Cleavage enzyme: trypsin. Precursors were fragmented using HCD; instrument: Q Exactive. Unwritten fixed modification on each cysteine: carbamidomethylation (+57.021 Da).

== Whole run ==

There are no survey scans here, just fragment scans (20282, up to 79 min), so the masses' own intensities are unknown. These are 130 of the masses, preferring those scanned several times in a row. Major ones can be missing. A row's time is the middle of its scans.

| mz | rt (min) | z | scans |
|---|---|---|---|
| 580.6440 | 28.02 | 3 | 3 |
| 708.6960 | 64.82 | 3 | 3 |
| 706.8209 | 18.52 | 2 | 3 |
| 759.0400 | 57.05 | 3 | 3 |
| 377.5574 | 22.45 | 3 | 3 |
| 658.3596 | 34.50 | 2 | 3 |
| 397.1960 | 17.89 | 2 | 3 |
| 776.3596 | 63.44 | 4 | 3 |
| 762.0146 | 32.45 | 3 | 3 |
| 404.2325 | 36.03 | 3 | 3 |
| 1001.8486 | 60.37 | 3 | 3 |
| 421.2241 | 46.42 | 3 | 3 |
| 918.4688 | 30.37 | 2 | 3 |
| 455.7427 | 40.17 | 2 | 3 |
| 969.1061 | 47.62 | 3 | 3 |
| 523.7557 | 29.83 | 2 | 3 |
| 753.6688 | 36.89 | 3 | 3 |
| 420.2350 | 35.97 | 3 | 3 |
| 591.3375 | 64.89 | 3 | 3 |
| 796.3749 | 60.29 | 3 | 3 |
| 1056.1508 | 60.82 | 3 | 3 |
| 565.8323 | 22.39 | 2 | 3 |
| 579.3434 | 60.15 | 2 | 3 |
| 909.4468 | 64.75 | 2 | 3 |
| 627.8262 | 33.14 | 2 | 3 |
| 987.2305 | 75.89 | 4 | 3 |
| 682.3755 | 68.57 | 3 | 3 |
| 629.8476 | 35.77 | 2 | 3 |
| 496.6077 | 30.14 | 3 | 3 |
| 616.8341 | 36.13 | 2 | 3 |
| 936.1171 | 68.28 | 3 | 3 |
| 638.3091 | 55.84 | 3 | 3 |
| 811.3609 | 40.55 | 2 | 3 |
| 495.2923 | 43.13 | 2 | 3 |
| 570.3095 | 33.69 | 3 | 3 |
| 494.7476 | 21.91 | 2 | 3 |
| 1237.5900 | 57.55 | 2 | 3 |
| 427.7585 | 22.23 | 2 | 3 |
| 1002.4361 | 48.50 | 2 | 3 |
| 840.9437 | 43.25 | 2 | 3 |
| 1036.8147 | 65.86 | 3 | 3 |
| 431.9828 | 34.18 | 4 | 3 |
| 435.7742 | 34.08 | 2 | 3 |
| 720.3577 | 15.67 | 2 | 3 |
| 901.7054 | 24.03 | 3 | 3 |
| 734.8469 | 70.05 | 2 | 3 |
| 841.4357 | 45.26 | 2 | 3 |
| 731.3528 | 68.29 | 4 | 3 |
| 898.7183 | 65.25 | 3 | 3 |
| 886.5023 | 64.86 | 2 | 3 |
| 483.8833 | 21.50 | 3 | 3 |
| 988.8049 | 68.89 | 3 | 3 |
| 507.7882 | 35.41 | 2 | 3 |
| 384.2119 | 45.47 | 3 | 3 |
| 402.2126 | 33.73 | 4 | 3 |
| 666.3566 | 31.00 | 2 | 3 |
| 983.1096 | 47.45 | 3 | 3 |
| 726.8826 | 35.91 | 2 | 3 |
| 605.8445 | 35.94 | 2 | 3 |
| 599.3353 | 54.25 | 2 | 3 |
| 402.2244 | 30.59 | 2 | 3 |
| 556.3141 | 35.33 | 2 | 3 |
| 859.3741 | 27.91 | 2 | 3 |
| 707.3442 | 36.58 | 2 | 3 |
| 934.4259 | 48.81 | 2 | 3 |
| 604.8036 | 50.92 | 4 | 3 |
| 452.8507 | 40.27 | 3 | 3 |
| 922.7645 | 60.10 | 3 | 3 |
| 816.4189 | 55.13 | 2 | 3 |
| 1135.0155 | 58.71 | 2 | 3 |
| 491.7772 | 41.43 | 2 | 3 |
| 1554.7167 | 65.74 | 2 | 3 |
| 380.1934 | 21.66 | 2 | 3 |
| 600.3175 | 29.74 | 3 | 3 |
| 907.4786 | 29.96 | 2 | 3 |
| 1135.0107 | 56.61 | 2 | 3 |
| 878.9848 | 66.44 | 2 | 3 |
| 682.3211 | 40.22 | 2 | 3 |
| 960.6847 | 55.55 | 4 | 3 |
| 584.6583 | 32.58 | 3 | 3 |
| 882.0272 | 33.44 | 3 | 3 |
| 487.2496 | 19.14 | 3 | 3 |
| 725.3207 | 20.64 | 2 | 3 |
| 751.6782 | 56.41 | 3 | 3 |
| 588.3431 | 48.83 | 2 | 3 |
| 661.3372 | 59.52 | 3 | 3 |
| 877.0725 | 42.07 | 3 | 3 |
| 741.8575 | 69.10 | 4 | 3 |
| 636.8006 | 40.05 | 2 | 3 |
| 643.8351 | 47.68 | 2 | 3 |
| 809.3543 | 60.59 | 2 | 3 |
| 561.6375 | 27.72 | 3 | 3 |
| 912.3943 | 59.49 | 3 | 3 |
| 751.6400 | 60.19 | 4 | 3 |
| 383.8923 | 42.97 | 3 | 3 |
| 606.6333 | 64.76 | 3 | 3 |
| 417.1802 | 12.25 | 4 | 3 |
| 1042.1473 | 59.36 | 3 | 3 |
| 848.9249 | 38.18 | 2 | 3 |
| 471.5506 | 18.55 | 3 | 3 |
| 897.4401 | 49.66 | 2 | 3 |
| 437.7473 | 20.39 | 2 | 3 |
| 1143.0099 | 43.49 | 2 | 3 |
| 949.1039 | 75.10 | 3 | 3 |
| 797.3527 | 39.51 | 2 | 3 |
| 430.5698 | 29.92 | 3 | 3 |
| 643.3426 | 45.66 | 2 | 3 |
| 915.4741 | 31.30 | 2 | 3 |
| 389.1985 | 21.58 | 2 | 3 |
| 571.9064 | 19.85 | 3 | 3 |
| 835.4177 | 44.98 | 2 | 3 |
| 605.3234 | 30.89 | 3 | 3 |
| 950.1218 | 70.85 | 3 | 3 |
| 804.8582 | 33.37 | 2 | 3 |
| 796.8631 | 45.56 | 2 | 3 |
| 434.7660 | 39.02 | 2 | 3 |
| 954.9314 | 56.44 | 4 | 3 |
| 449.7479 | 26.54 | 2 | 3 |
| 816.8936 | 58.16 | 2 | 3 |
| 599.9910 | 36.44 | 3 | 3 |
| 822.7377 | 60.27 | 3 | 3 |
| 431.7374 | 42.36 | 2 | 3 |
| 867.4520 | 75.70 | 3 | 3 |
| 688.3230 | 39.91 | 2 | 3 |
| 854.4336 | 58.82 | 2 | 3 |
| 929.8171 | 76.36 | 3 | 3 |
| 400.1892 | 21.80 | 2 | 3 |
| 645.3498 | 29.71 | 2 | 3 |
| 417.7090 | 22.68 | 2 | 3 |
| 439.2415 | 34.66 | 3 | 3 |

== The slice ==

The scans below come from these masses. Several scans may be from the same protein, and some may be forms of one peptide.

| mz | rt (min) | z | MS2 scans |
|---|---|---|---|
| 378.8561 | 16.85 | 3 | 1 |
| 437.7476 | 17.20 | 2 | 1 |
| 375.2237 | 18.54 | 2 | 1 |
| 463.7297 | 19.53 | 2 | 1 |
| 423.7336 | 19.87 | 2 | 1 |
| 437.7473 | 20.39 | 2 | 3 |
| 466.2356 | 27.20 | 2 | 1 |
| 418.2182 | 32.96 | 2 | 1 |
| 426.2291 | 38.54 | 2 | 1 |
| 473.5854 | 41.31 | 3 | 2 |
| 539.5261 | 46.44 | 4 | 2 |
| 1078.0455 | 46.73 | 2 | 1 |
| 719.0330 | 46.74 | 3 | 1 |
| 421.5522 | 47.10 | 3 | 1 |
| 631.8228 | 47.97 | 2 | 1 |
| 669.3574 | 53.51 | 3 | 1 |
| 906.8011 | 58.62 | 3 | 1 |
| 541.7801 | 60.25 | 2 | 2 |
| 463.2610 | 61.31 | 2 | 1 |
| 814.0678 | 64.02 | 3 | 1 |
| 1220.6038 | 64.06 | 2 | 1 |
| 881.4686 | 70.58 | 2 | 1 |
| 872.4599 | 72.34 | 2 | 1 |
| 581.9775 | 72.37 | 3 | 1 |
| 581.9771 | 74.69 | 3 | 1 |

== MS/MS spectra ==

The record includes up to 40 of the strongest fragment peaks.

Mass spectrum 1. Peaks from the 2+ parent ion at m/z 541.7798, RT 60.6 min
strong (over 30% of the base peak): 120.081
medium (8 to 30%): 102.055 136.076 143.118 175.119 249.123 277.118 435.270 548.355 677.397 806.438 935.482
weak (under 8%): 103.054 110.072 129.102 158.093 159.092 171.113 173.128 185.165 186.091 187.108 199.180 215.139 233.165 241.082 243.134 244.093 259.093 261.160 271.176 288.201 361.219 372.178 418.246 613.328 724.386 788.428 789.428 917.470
Best hit: FEEELFLR (99%)
Annotated peaks: 102.055 = Imm-E | 120.081 = Imm-F | 158.093 = y1-NH3 | 175.119 = y1 | 215.139 = int EL-CO | 233.165 = int LF-CO | 241.082 = int EE-H2O | 243.134 = int EL | 249.123 = a2 | 259.093 = int EE | 261.160 = int LF | 271.176 = y2-NH3 | 277.118 = b2 | 288.201 = y2 | 372.178 = int EEL | 418.246 = y3-NH3 | 435.270 = y3 | 548.355 = y4 | 677.397 = y5 | 788.428 = y6-H2O | 806.438 = y6 | 917.470 = y7-H2O | 935.482 = y7

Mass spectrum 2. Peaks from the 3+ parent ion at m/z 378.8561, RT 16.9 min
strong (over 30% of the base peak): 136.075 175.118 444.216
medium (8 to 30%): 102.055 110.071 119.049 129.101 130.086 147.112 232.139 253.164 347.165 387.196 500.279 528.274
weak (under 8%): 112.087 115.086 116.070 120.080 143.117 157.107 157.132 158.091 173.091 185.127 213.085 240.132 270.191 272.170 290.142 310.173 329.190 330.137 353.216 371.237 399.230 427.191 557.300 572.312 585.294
Best hit: QGIQTYPDGR (99%)
Annotated peaks: 112.087 = Imm-R-NH3 | 136.075 = Imm-Y | 157.107 = y1-H2O | 158.091 = a2 | 175.118 = y1 | 213.085 = int PD | 232.139 = y2 | 330.137 = y3-NH3 | 347.165 = y3 | 427.191 = y4-NH3 | 444.216 = y4 | 500.279 = a5 | 528.274 = b5

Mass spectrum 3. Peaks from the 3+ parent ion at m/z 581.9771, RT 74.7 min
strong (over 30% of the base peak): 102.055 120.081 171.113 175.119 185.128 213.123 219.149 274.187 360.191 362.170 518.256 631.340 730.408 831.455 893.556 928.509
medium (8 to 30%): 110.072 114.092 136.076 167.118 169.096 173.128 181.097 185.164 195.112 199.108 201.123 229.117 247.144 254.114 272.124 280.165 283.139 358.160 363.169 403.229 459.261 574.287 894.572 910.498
Best hit: TIMIDLEPTVVDEIR (99%)
Annotated peaks: 102.055 = Imm-E | 175.119 = y1 | 358.160 = int DLE | 459.261 = b4 | 574.287 = b5 | 631.340 = y5 | 730.408 = y6 | 831.455 = y7 | 910.498 = y8-H2O | 928.509 = y8

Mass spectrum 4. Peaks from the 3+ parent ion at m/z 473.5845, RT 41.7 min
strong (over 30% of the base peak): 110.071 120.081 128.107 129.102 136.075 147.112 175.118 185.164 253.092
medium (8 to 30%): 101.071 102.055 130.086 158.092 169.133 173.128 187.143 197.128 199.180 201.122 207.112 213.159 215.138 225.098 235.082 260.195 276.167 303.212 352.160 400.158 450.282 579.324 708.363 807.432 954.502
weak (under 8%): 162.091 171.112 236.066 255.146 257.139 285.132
Best hit: LVDHFVEEFKR (99%)
Annotated peaks: 102.055 = Imm-E | 110.071 = Imm-H | 120.081 = Imm-F | 158.092 = y1-NH3 | 175.118 = y1 | 185.164 = a2 | 213.159 = b2 | 225.098 = int DH-CO | 253.092 = int DH | 257.139 = int HF-CO | 276.167 = int FK | 285.132 = int HF | 303.212 = y2 | 352.160 = int VDH | 400.158 = int DHF | 450.282 = y3 | 579.324 = y4 | 708.363 = y5 | 807.432 = y6 | 954.502 = y7

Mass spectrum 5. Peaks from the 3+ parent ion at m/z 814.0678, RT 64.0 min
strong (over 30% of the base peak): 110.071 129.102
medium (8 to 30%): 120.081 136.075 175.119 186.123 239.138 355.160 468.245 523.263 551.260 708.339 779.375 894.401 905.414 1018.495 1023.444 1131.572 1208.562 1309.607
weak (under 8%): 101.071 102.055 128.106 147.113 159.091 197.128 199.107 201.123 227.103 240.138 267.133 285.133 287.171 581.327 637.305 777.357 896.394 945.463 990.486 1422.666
Best hit: HLYHPEQLITGKEDAANNYAR (99%)
Annotated peaks: 101.071 = Imm-Q | 102.055 = Imm-E | 110.071 = Imm-H | 136.075 = Imm-Y | 175.119 = y1 | 186.123 = int GK | 199.107 = int PE-CO | 227.103 = int PE | 267.133 = b4-H2O^2 | 287.171 = int TGK | 355.160 = int PEQ | 468.245 = int PEQL | 523.263 = y4 | 551.260 = b4 | 581.327 = int PEQLI | 637.305 = y5 | 708.339 = y6 | 777.357 = b6 | 779.375 = y7 | 894.401 = y8 | 905.414 = b7 | 945.463 = y17^2 | 1018.495 = b8 | 1023.444 = y9 | 1131.572 = b9 | 1208.562 = y11 | 1309.607 = y12 | 1422.666 = y13

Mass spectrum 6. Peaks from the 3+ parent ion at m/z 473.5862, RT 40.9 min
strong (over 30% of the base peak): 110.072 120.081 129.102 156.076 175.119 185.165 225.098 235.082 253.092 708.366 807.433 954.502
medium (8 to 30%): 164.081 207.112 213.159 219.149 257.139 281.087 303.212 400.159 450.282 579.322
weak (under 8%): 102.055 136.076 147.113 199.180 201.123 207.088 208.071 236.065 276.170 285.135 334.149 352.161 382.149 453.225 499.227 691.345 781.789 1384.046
Same precursor as scan 4. Recurring here: that scan's b2, y1, y2, y3, y4, y5, y6 and y7.
Best hit: LVDHFVEEFKR (99%)
Annotated peaks: 102.055 = Imm-E | 110.072 = Imm-H | 120.081 = Imm-F | 175.119 = y1 | 185.165 = a2 | 213.159 = b2 | 225.098 = int DH-CO | 253.092 = int DH | 257.139 = int HF-CO | 276.170 = int FK | 285.135 = int HF | 303.212 = y2 | 352.161 = int VDH | 400.159 = int DHF | 450.282 = y3 | 499.227 = int VDHF | 579.322 = y4 | 691.345 = y5-NH3 | 708.366 = y5 | 807.433 = y6 | 954.502 = y7

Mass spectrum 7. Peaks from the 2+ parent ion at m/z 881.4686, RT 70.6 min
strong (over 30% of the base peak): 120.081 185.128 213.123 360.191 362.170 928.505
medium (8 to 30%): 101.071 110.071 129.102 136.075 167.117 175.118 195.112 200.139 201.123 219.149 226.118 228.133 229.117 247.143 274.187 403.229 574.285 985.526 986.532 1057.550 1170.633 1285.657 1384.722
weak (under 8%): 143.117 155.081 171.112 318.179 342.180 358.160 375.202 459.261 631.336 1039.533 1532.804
Best hit: TIM(ox)IDLEPTVVDEIR isolated at M+2 (99%)
Annotated peaks: 175.118 = y1 | 358.160 = int DLE | 362.170 = b3 | 631.336 = y5 | 928.505 = y8 | 1039.533 = y9-H2O | 1057.550 = y9 | 1170.633 = y10 | 1285.657 = y11

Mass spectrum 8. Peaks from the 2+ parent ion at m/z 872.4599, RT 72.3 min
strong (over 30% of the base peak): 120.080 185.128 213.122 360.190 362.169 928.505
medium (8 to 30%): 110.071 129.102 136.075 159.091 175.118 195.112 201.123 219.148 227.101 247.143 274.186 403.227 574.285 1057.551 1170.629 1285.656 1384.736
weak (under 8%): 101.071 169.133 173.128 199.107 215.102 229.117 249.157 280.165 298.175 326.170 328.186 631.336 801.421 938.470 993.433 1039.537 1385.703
Same neutral mass as scan 3, at another charge, but 2 min earlier. The peaks in common include scan 3's b5, y1, y5 and y8.
Best hit: TIMIDLEPTVVDEIR (90%)
Annotated peaks: 175.118 = y1 | 280.165 = int PTV-H2O | 298.175 = int PTV | 574.285 = b5 | 631.336 = y5 | 928.505 = y8 | 1039.537 = y9-H2O | 1057.551 = y9 | 1170.629 = y10 | 1285.656 = y11

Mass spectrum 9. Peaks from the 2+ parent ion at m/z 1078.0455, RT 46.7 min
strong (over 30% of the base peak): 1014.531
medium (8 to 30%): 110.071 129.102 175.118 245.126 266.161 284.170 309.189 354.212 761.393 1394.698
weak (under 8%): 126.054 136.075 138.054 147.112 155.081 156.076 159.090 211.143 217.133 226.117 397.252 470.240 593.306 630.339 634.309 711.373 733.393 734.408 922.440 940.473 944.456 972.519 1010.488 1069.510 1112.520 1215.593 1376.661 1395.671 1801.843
Best hit: KGPAPFYPLEDGTAGEQLHK (90%)
Annotated peaks: 110.071 = Imm-H | 129.102 = y1-H2O | 136.075 = Imm-Y | 147.112 = y1 | 226.117 = int GPA | 266.161 = y2-H2O | 284.170 = y2 | 354.212 = b4 | 397.252 = y3 | 711.373 = y6 | 733.393 = a7 | 761.393 = b7 | 940.473 = y9 | 1069.510 = precursor-NH3^2 | 1215.593 = b11 | 1376.661 = y13-H2O | 1394.698 = y13 | 1801.843 = y16

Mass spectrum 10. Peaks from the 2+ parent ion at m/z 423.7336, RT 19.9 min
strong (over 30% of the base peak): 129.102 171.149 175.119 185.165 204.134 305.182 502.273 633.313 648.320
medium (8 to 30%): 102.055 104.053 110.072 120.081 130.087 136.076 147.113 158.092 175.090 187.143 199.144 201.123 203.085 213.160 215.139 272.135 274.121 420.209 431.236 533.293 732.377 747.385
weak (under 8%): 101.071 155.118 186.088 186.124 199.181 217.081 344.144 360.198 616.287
Best hit: VVDLDTGK (99%)
Annotated peaks: 129.102 = y1-H2O | 130.087 = y1-NH3 | 147.113 = y1 | 171.149 = a2 | 186.124 = y2-H2O | 199.144 = b2 | 204.134 = y2 | 305.182 = y3 | 344.144 = int DLD | 420.209 = y4 | 533.293 = y5 | 648.320 = y6 | 747.385 = y7

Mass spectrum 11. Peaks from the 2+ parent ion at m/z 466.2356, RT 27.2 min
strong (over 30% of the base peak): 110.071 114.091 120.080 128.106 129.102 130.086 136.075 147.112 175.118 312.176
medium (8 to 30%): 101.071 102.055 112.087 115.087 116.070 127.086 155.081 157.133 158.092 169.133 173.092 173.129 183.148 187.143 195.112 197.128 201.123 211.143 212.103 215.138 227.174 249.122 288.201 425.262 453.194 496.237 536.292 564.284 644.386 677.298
Best hit: TFEEHLR (30%)
Annotated peaks: 102.055 = Imm-E | 110.071 = Imm-H | 112.087 = Imm-R-NH3 | 120.080 = Imm-F | 158.092 = y1-NH3 | 175.118 = y1 | 249.122 = b2 | 288.201 = y2 | 425.262 = y3 | 536.292 = y4-H2O

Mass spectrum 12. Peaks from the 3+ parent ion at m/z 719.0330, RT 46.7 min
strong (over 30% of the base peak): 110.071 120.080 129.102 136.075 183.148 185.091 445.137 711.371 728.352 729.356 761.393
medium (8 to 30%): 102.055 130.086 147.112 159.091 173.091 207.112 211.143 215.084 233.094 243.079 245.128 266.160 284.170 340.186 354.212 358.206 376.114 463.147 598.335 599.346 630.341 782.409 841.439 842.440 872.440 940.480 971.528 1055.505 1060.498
Same neutral mass as scan 9, at another charge and at about the same time. Shared peaks include that scan's b4, b7, y1, y2, y6 and y9.
Best hit: KGPAPFYPLEDGTAGEQLHK (99%)
Annotated peaks: 102.055 = Imm-E | 110.071 = Imm-H | 120.080 = Imm-F | 129.102 = y1-H2O | 130.086 = y1-NH3 | 136.075 = Imm-Y | 147.112 = y1 | 173.091 = int TA | 183.148 = int PL-CO | 211.143 = int PL | 245.128 = int PF | 266.160 = y2-H2O | 284.170 = y2 | 340.186 = int PLE | 354.212 = b4 | 598.335 = b6 | 711.371 = y6 | 761.393 = b7 | 782.409 = y7 | 940.480 = y9 | 971.528 = b9 | 1055.505 = y10

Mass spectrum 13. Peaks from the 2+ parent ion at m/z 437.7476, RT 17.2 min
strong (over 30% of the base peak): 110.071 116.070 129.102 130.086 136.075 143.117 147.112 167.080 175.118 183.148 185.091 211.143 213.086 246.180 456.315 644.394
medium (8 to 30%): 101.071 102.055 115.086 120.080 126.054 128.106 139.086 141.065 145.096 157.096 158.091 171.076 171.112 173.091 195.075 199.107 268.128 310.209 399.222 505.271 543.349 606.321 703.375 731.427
Best hit: TETSPVLK (85%); alternatively TETPIVSK (10%)
The fragments do not clearly separate these candidates.
Annotated peaks, assuming the first: 102.055 = Imm-E | 129.102 = y1-H2O | 130.086 = y1-NH3 | 147.112 = y1 | 213.086 = b2-H2O | 456.315 = y4 | 543.349 = y5 | 644.394 = y6

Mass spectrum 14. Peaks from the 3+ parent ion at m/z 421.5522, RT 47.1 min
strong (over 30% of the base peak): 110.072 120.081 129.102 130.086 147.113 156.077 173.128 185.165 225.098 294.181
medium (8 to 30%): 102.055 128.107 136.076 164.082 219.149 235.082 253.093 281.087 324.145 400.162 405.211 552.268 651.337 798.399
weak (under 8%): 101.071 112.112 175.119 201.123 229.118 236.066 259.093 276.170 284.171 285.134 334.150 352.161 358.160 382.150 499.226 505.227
Against scan 4, this peptide measures about 156.10 Da lighter. Shifted by that mass: scan 4's y2 to 147.113 (y1 here), y3 to 294.181 (y2 here), y5 to 552.268 (y4 here), y6 to 651.337 (y5 here), y7 to 798.399 (y6 here).
Best hit: LVDHFVEEFK (99%)
Annotated peaks: 102.055 = Imm-E | 110.072 = Imm-H | 120.081 = Imm-F | 129.102 = y1-H2O | 130.086 = y1-NH3 | 147.113 = y1 | 185.165 = a2 | 201.123 = int VE-CO | 225.098 = int DH-CO | 229.118 = int VE | 253.093 = int DH | 259.093 = int EE | 276.170 = y2-H2O | 285.134 = int HF | 294.181 = y2 | 352.161 = int VDH | 358.160 = int VEE | 400.162 = int DHF | 405.211 = y3-H2O | 499.226 = int VDHF | 505.227 = int FVEE | 552.268 = y4 | 651.337 = y5 | 798.399 = y6

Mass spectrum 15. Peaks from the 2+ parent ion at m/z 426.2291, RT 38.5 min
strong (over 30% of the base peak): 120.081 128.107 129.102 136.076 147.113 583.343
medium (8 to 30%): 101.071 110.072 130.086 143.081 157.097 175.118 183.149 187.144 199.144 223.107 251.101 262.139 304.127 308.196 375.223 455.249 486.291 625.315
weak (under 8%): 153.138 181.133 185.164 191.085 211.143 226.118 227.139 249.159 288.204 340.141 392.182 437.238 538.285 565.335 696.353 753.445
Best hit: VVDYIDK (99%)
Annotated peaks: 129.102 = y1-H2O | 130.086 = y1-NH3 | 136.076 = Imm-Y | 147.113 = y1 | 181.133 = b2-H2O | 199.144 = b2 | 262.139 = y2 | 375.223 = y3 | 392.182 = int DYI | 538.285 = y4

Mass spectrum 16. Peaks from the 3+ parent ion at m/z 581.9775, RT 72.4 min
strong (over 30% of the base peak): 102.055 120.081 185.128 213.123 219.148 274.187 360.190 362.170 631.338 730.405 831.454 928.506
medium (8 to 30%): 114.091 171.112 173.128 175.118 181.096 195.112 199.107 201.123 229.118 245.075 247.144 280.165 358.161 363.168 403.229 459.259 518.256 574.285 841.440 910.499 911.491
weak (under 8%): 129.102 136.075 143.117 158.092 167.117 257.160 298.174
The same precursor as scan 3, but 2 min earlier. Shared peaks include that scan's b4, b5, y1, y5, y6, y7 and y8.
Best hit: TIMIDLEPTVVDEIR (99%)
Annotated peaks: 102.055 = Imm-E | 158.092 = y1-NH3 | 175.118 = y1 | 280.165 = int PTV-H2O | 298.174 = int PTV | 358.161 = int DLE | 459.259 = b4 | 574.285 = b5 | 631.338 = y5 | 730.405 = y6 | 831.454 = y7 | 910.499 = y8-H2O | 928.506 = y8

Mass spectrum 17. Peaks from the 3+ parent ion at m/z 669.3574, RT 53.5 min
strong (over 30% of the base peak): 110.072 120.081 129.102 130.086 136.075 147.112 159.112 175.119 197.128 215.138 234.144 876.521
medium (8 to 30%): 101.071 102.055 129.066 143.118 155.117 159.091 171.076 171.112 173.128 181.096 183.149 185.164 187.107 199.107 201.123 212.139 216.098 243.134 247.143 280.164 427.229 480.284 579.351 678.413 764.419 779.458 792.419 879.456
Best hit: ELLNSMNISQPTVVFVSK (90%)
Annotated peaks: 101.071 = Imm-Q | 102.055 = a1 | 120.081 = Imm-F | 129.102 = y1-H2O | 130.086 = y1-NH3 | 147.112 = y1 | 215.138 = a2 | 234.144 = y2 | 243.134 = b2 | 480.284 = y4 | 579.351 = y5 | 678.413 = y6 | 779.458 = y7 | 876.521 = y8

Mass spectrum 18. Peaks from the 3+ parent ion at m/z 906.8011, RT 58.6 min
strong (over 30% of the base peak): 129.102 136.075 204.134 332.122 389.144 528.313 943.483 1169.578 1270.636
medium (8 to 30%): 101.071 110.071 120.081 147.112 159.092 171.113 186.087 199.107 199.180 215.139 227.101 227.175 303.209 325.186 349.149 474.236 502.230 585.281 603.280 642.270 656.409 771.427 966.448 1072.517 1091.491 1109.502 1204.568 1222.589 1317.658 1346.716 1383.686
Best hit: QGYGLTETTSAILITPEGDDKPGAVGK (99%)
Annotated peaks: 101.071 = a1 | 129.102 = y1-H2O | 136.075 = Imm-Y | 147.112 = y1 | 171.113 = int GL | 186.087 = b2 | 199.107 = int TP | 199.180 = int IL-CO | 204.134 = y2 | 215.139 = int LT | 227.101 = int PE | 227.175 = int IL | 325.186 = int PGAV | 332.122 = b3-NH3 | 349.149 = b3 | 389.144 = b4-NH3 | 502.230 = b5-NH3 | 528.313 = y6 | 603.280 = b6-NH3 | 642.270 = int PEGDDK | 656.409 = y7 | 771.427 = y8 | 943.483 = y10 | 1072.517 = y11 | 1091.491 = b11-H2O | 1109.502 = b11 | 1169.578 = y12 | 1204.568 = b12-H2O | 1222.589 = b12 | 1270.636 = y13 | 1317.658 = b13-H2O

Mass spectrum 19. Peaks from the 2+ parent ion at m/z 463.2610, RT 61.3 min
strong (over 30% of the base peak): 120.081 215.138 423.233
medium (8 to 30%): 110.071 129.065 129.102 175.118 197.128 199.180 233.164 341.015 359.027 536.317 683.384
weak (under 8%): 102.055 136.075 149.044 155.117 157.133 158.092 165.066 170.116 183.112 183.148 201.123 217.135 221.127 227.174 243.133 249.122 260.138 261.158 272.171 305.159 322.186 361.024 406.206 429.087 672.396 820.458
Best hit: EIFITFR (99%)
From: DnaJ homolog subfamily A member 3, mitochondrial (DNAJA3, Q96EY1)
Annotated peaks: 102.055 = a1 | 120.081 = Imm-F | 158.092 = y1-NH3 | 175.118 = y1 | 215.138 = a2 | 221.127 = int TF-CO | 233.164 = int IF-CO | 243.133 = b2 | 249.122 = int TF | 261.158 = int IF | 305.159 = y2-NH3 | 322.186 = y2 | 406.206 = y3-NH3 | 423.233 = y3 | 536.317 = y4 | 683.384 = y5

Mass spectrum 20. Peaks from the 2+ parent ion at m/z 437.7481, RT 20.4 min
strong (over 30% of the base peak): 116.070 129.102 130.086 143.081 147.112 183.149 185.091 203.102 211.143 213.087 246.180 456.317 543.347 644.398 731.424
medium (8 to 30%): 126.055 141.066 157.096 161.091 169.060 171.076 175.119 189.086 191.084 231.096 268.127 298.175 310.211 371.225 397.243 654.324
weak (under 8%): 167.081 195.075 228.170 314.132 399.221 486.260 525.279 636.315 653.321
Same precursor as scan 13, but 3 min later. Recurring here: that scan's y1, y4, y5 and y6.
Best hit: TETSPVLK (65%); alternatively TETPIVSK (30%)
The fragments do not clearly separate these candidates.
Annotated peaks, assuming the first: 129.102 = y1-H2O | 130.086 = y1-NH3 | 147.112 = y1 | 203.102 = a2 | 213.087 = b2-H2O | 231.096 = b2 | 310.211 = int PVL | 314.132 = b3-H2O | 397.243 = int SPVL | 456.317 = y4 | 543.347 = y5 | 644.398 = y6

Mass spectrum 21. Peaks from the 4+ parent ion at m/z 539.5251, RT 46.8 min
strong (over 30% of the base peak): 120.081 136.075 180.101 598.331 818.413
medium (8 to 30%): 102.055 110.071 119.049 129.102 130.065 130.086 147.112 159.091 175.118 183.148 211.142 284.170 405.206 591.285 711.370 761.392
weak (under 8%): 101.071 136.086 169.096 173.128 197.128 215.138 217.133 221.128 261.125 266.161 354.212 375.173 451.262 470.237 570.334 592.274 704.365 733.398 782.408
Same neutral mass as scan 9, at another charge and at about the same time. Shared peaks include that scan's b4, b7, y1, y2 and y6.
Best hit: KGPAPFYPLEDGTAGEQLHK (90%)
Annotated peaks: 101.071 = Imm-Q | 102.055 = Imm-E | 110.071 = Imm-H | 120.081 = Imm-F | 129.102 = y1-H2O | 130.086 = y1-NH3 | 136.075 = Imm-Y | 147.112 = y1 | 169.096 = b2-NH3 | 183.148 = int PL-CO | 211.142 = int PL | 217.133 = b5-H2O^2 | 266.161 = y2-H2O | 284.170 = y2 | 354.212 = b4 | 451.262 = b5 | 570.334 = a6 | 598.331 = b6 | 711.370 = y6 | 733.398 = a7 | 761.392 = b7 | 782.408 = y7

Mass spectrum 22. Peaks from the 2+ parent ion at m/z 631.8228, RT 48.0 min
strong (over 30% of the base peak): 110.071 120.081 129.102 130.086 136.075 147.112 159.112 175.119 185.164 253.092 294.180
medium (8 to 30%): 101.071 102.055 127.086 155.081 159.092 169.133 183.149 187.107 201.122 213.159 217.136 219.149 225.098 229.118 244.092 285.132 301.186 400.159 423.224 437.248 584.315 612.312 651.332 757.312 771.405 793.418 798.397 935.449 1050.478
Same neutral mass as scan 14, at another charge. The peaks in common include that scan's y1, y2, y5 and y6.
Best hit: LVDHFVEEFK (99%)
Annotated peaks: 102.055 = Imm-E | 110.071 = Imm-H | 120.081 = Imm-F | 129.102 = y1-H2O | 130.086 = y1-NH3 | 147.112 = y1 | 185.164 = a2 | 201.122 = int VE-CO | 213.159 = b2 | 225.098 = int DH-CO | 229.118 = int VE | 253.092 = int DH | 285.132 = int HF | 294.180 = y2 | 400.159 = int DHF | 423.224 = y3 | 584.315 = a5 | 612.312 = b5 | 651.332 = y5 | 798.397 = y6 | 1050.478 = y8

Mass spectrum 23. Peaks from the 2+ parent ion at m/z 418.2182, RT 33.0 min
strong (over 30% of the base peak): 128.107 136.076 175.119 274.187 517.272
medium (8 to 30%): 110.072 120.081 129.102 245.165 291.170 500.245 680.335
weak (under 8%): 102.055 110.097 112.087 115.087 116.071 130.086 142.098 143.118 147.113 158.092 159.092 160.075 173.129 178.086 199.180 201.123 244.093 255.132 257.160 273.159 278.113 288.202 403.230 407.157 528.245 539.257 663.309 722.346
Best hit: KPAGYDGK (65%)
Annotated peaks: 129.102 = y1-H2O | 130.086 = y1-NH3 | 136.076 = Imm-Y | 147.113 = y1 | 500.245 = b5-NH3 | 517.272 = b5 | 539.257 = y5

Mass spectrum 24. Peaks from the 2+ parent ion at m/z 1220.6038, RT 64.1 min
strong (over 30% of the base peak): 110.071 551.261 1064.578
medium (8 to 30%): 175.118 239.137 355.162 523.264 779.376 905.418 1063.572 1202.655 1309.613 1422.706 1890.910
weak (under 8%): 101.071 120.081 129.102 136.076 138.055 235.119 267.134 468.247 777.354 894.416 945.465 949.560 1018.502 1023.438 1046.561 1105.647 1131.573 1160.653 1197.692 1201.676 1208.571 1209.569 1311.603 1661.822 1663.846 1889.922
Same neutral mass as scan 5, at another charge and at about the same time. Recurring here: scan 5's y1, y4, y7, y8, y9, y11, y12 and y17^2.
Best hit: HLYHPEQLITGKEDAANNYAR (99%)
Annotated peaks: 101.071 = Imm-Q | 110.071 = Imm-H | 136.076 = Imm-Y | 175.118 = y1 | 235.119 = int HP | 355.162 = int PEQ | 468.247 = int PEQL | 523.264 = y4 | 777.354 = b6 | 779.376 = y7 | 894.416 = y8 | 905.418 = b7 | 945.465 = y17^2 | 1018.502 = b8 | 1023.438 = y9 | 1131.573 = b9 | 1208.571 = y11 | 1209.569 = y11 M+1 | 1309.613 = y12 | 1422.706 = y13 | 1661.822 = b14 | 1663.846 = y15 | 1889.922 = y17 | 1890.910 = y17 M+1

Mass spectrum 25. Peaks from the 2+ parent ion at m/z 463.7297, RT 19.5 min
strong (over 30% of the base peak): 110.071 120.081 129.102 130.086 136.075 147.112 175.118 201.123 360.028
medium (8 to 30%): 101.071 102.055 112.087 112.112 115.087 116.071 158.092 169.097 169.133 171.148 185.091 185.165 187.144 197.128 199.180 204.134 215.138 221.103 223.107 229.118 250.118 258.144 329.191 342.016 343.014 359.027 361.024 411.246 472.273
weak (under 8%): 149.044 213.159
Best hit: TIMHDPGR (80%)
Annotated peaks: 110.071 = Imm-H | 112.087 = Imm-R-NH3 | 158.092 = y1-NH3 | 175.118 = y1 | 187.144 = a2 | 197.128 = b2-H2O | 215.138 = b2 | 329.191 = y3

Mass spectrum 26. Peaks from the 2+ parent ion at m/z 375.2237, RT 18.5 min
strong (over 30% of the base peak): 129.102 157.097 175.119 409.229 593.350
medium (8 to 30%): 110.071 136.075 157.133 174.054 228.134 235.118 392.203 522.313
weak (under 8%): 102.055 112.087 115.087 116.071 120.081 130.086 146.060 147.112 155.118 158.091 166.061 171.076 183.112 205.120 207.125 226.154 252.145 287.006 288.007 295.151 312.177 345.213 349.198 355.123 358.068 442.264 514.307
Best hit: GVALPHR (99%)
Annotated peaks: 110.071 = Imm-H | 112.087 = Imm-R-NH3 | 129.102 = a2 | 157.097 = b2 | 158.091 = y1-NH3 | 175.119 = y1 | 207.125 = int PH-CO | 228.134 = b3 | 235.118 = int PH | 295.151 = y2-NH3 | 312.177 = y2 | 392.203 = y3-NH3 | 409.229 = y3 | 522.313 = y4 | 593.350 = y5

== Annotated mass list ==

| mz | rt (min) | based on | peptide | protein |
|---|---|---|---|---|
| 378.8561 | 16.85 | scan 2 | QGIQTYPDGR | - |
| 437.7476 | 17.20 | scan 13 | TETSPVLK | - |
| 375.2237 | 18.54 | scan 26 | GVALPHR | - |
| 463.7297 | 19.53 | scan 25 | TIMHDPGR (uncertain) | - |
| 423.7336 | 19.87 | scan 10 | VVDLDTGK | - |
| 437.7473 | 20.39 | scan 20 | TETSPVLK (uncertain) | - |
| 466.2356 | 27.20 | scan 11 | TFEEHLR (only a guess) | - |
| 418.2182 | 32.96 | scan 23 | KPAGYDGK (uncertain) | - |
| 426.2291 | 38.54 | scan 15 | VVDYIDK | - |
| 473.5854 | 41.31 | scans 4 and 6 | LVDHFVEEFKR | - |
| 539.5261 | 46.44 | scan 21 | KGPAPFYPLEDGTAGEQLHK | - |
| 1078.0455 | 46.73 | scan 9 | KGPAPFYPLEDGTAGEQLHK | - |
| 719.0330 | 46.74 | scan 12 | KGPAPFYPLEDGTAGEQLHK | - |
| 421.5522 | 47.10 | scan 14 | LVDHFVEEFK | - |
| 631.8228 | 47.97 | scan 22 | LVDHFVEEFK | - |
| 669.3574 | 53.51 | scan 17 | ELLNSMNISQPTVVFVSK | - |
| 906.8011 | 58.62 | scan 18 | QGYGLTETTSAILITPEGDDKPGAVGK | - |
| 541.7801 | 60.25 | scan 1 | FEEELFLR | - |
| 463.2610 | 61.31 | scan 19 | EIFITFR | DNAJA3 |
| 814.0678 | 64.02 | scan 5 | HLYHPEQLITGKEDAANNYAR | - |
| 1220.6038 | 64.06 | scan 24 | HLYHPEQLITGKEDAANNYAR | - |
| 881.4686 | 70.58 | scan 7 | TIM(ox)IDLEPTVVDEIR isolated at M+2 | - |
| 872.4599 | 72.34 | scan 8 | TIMIDLEPTVVDEIR | - |
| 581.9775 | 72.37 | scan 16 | TIMIDLEPTVVDEIR | - |
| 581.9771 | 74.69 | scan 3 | TIMIDLEPTVVDEIR | - |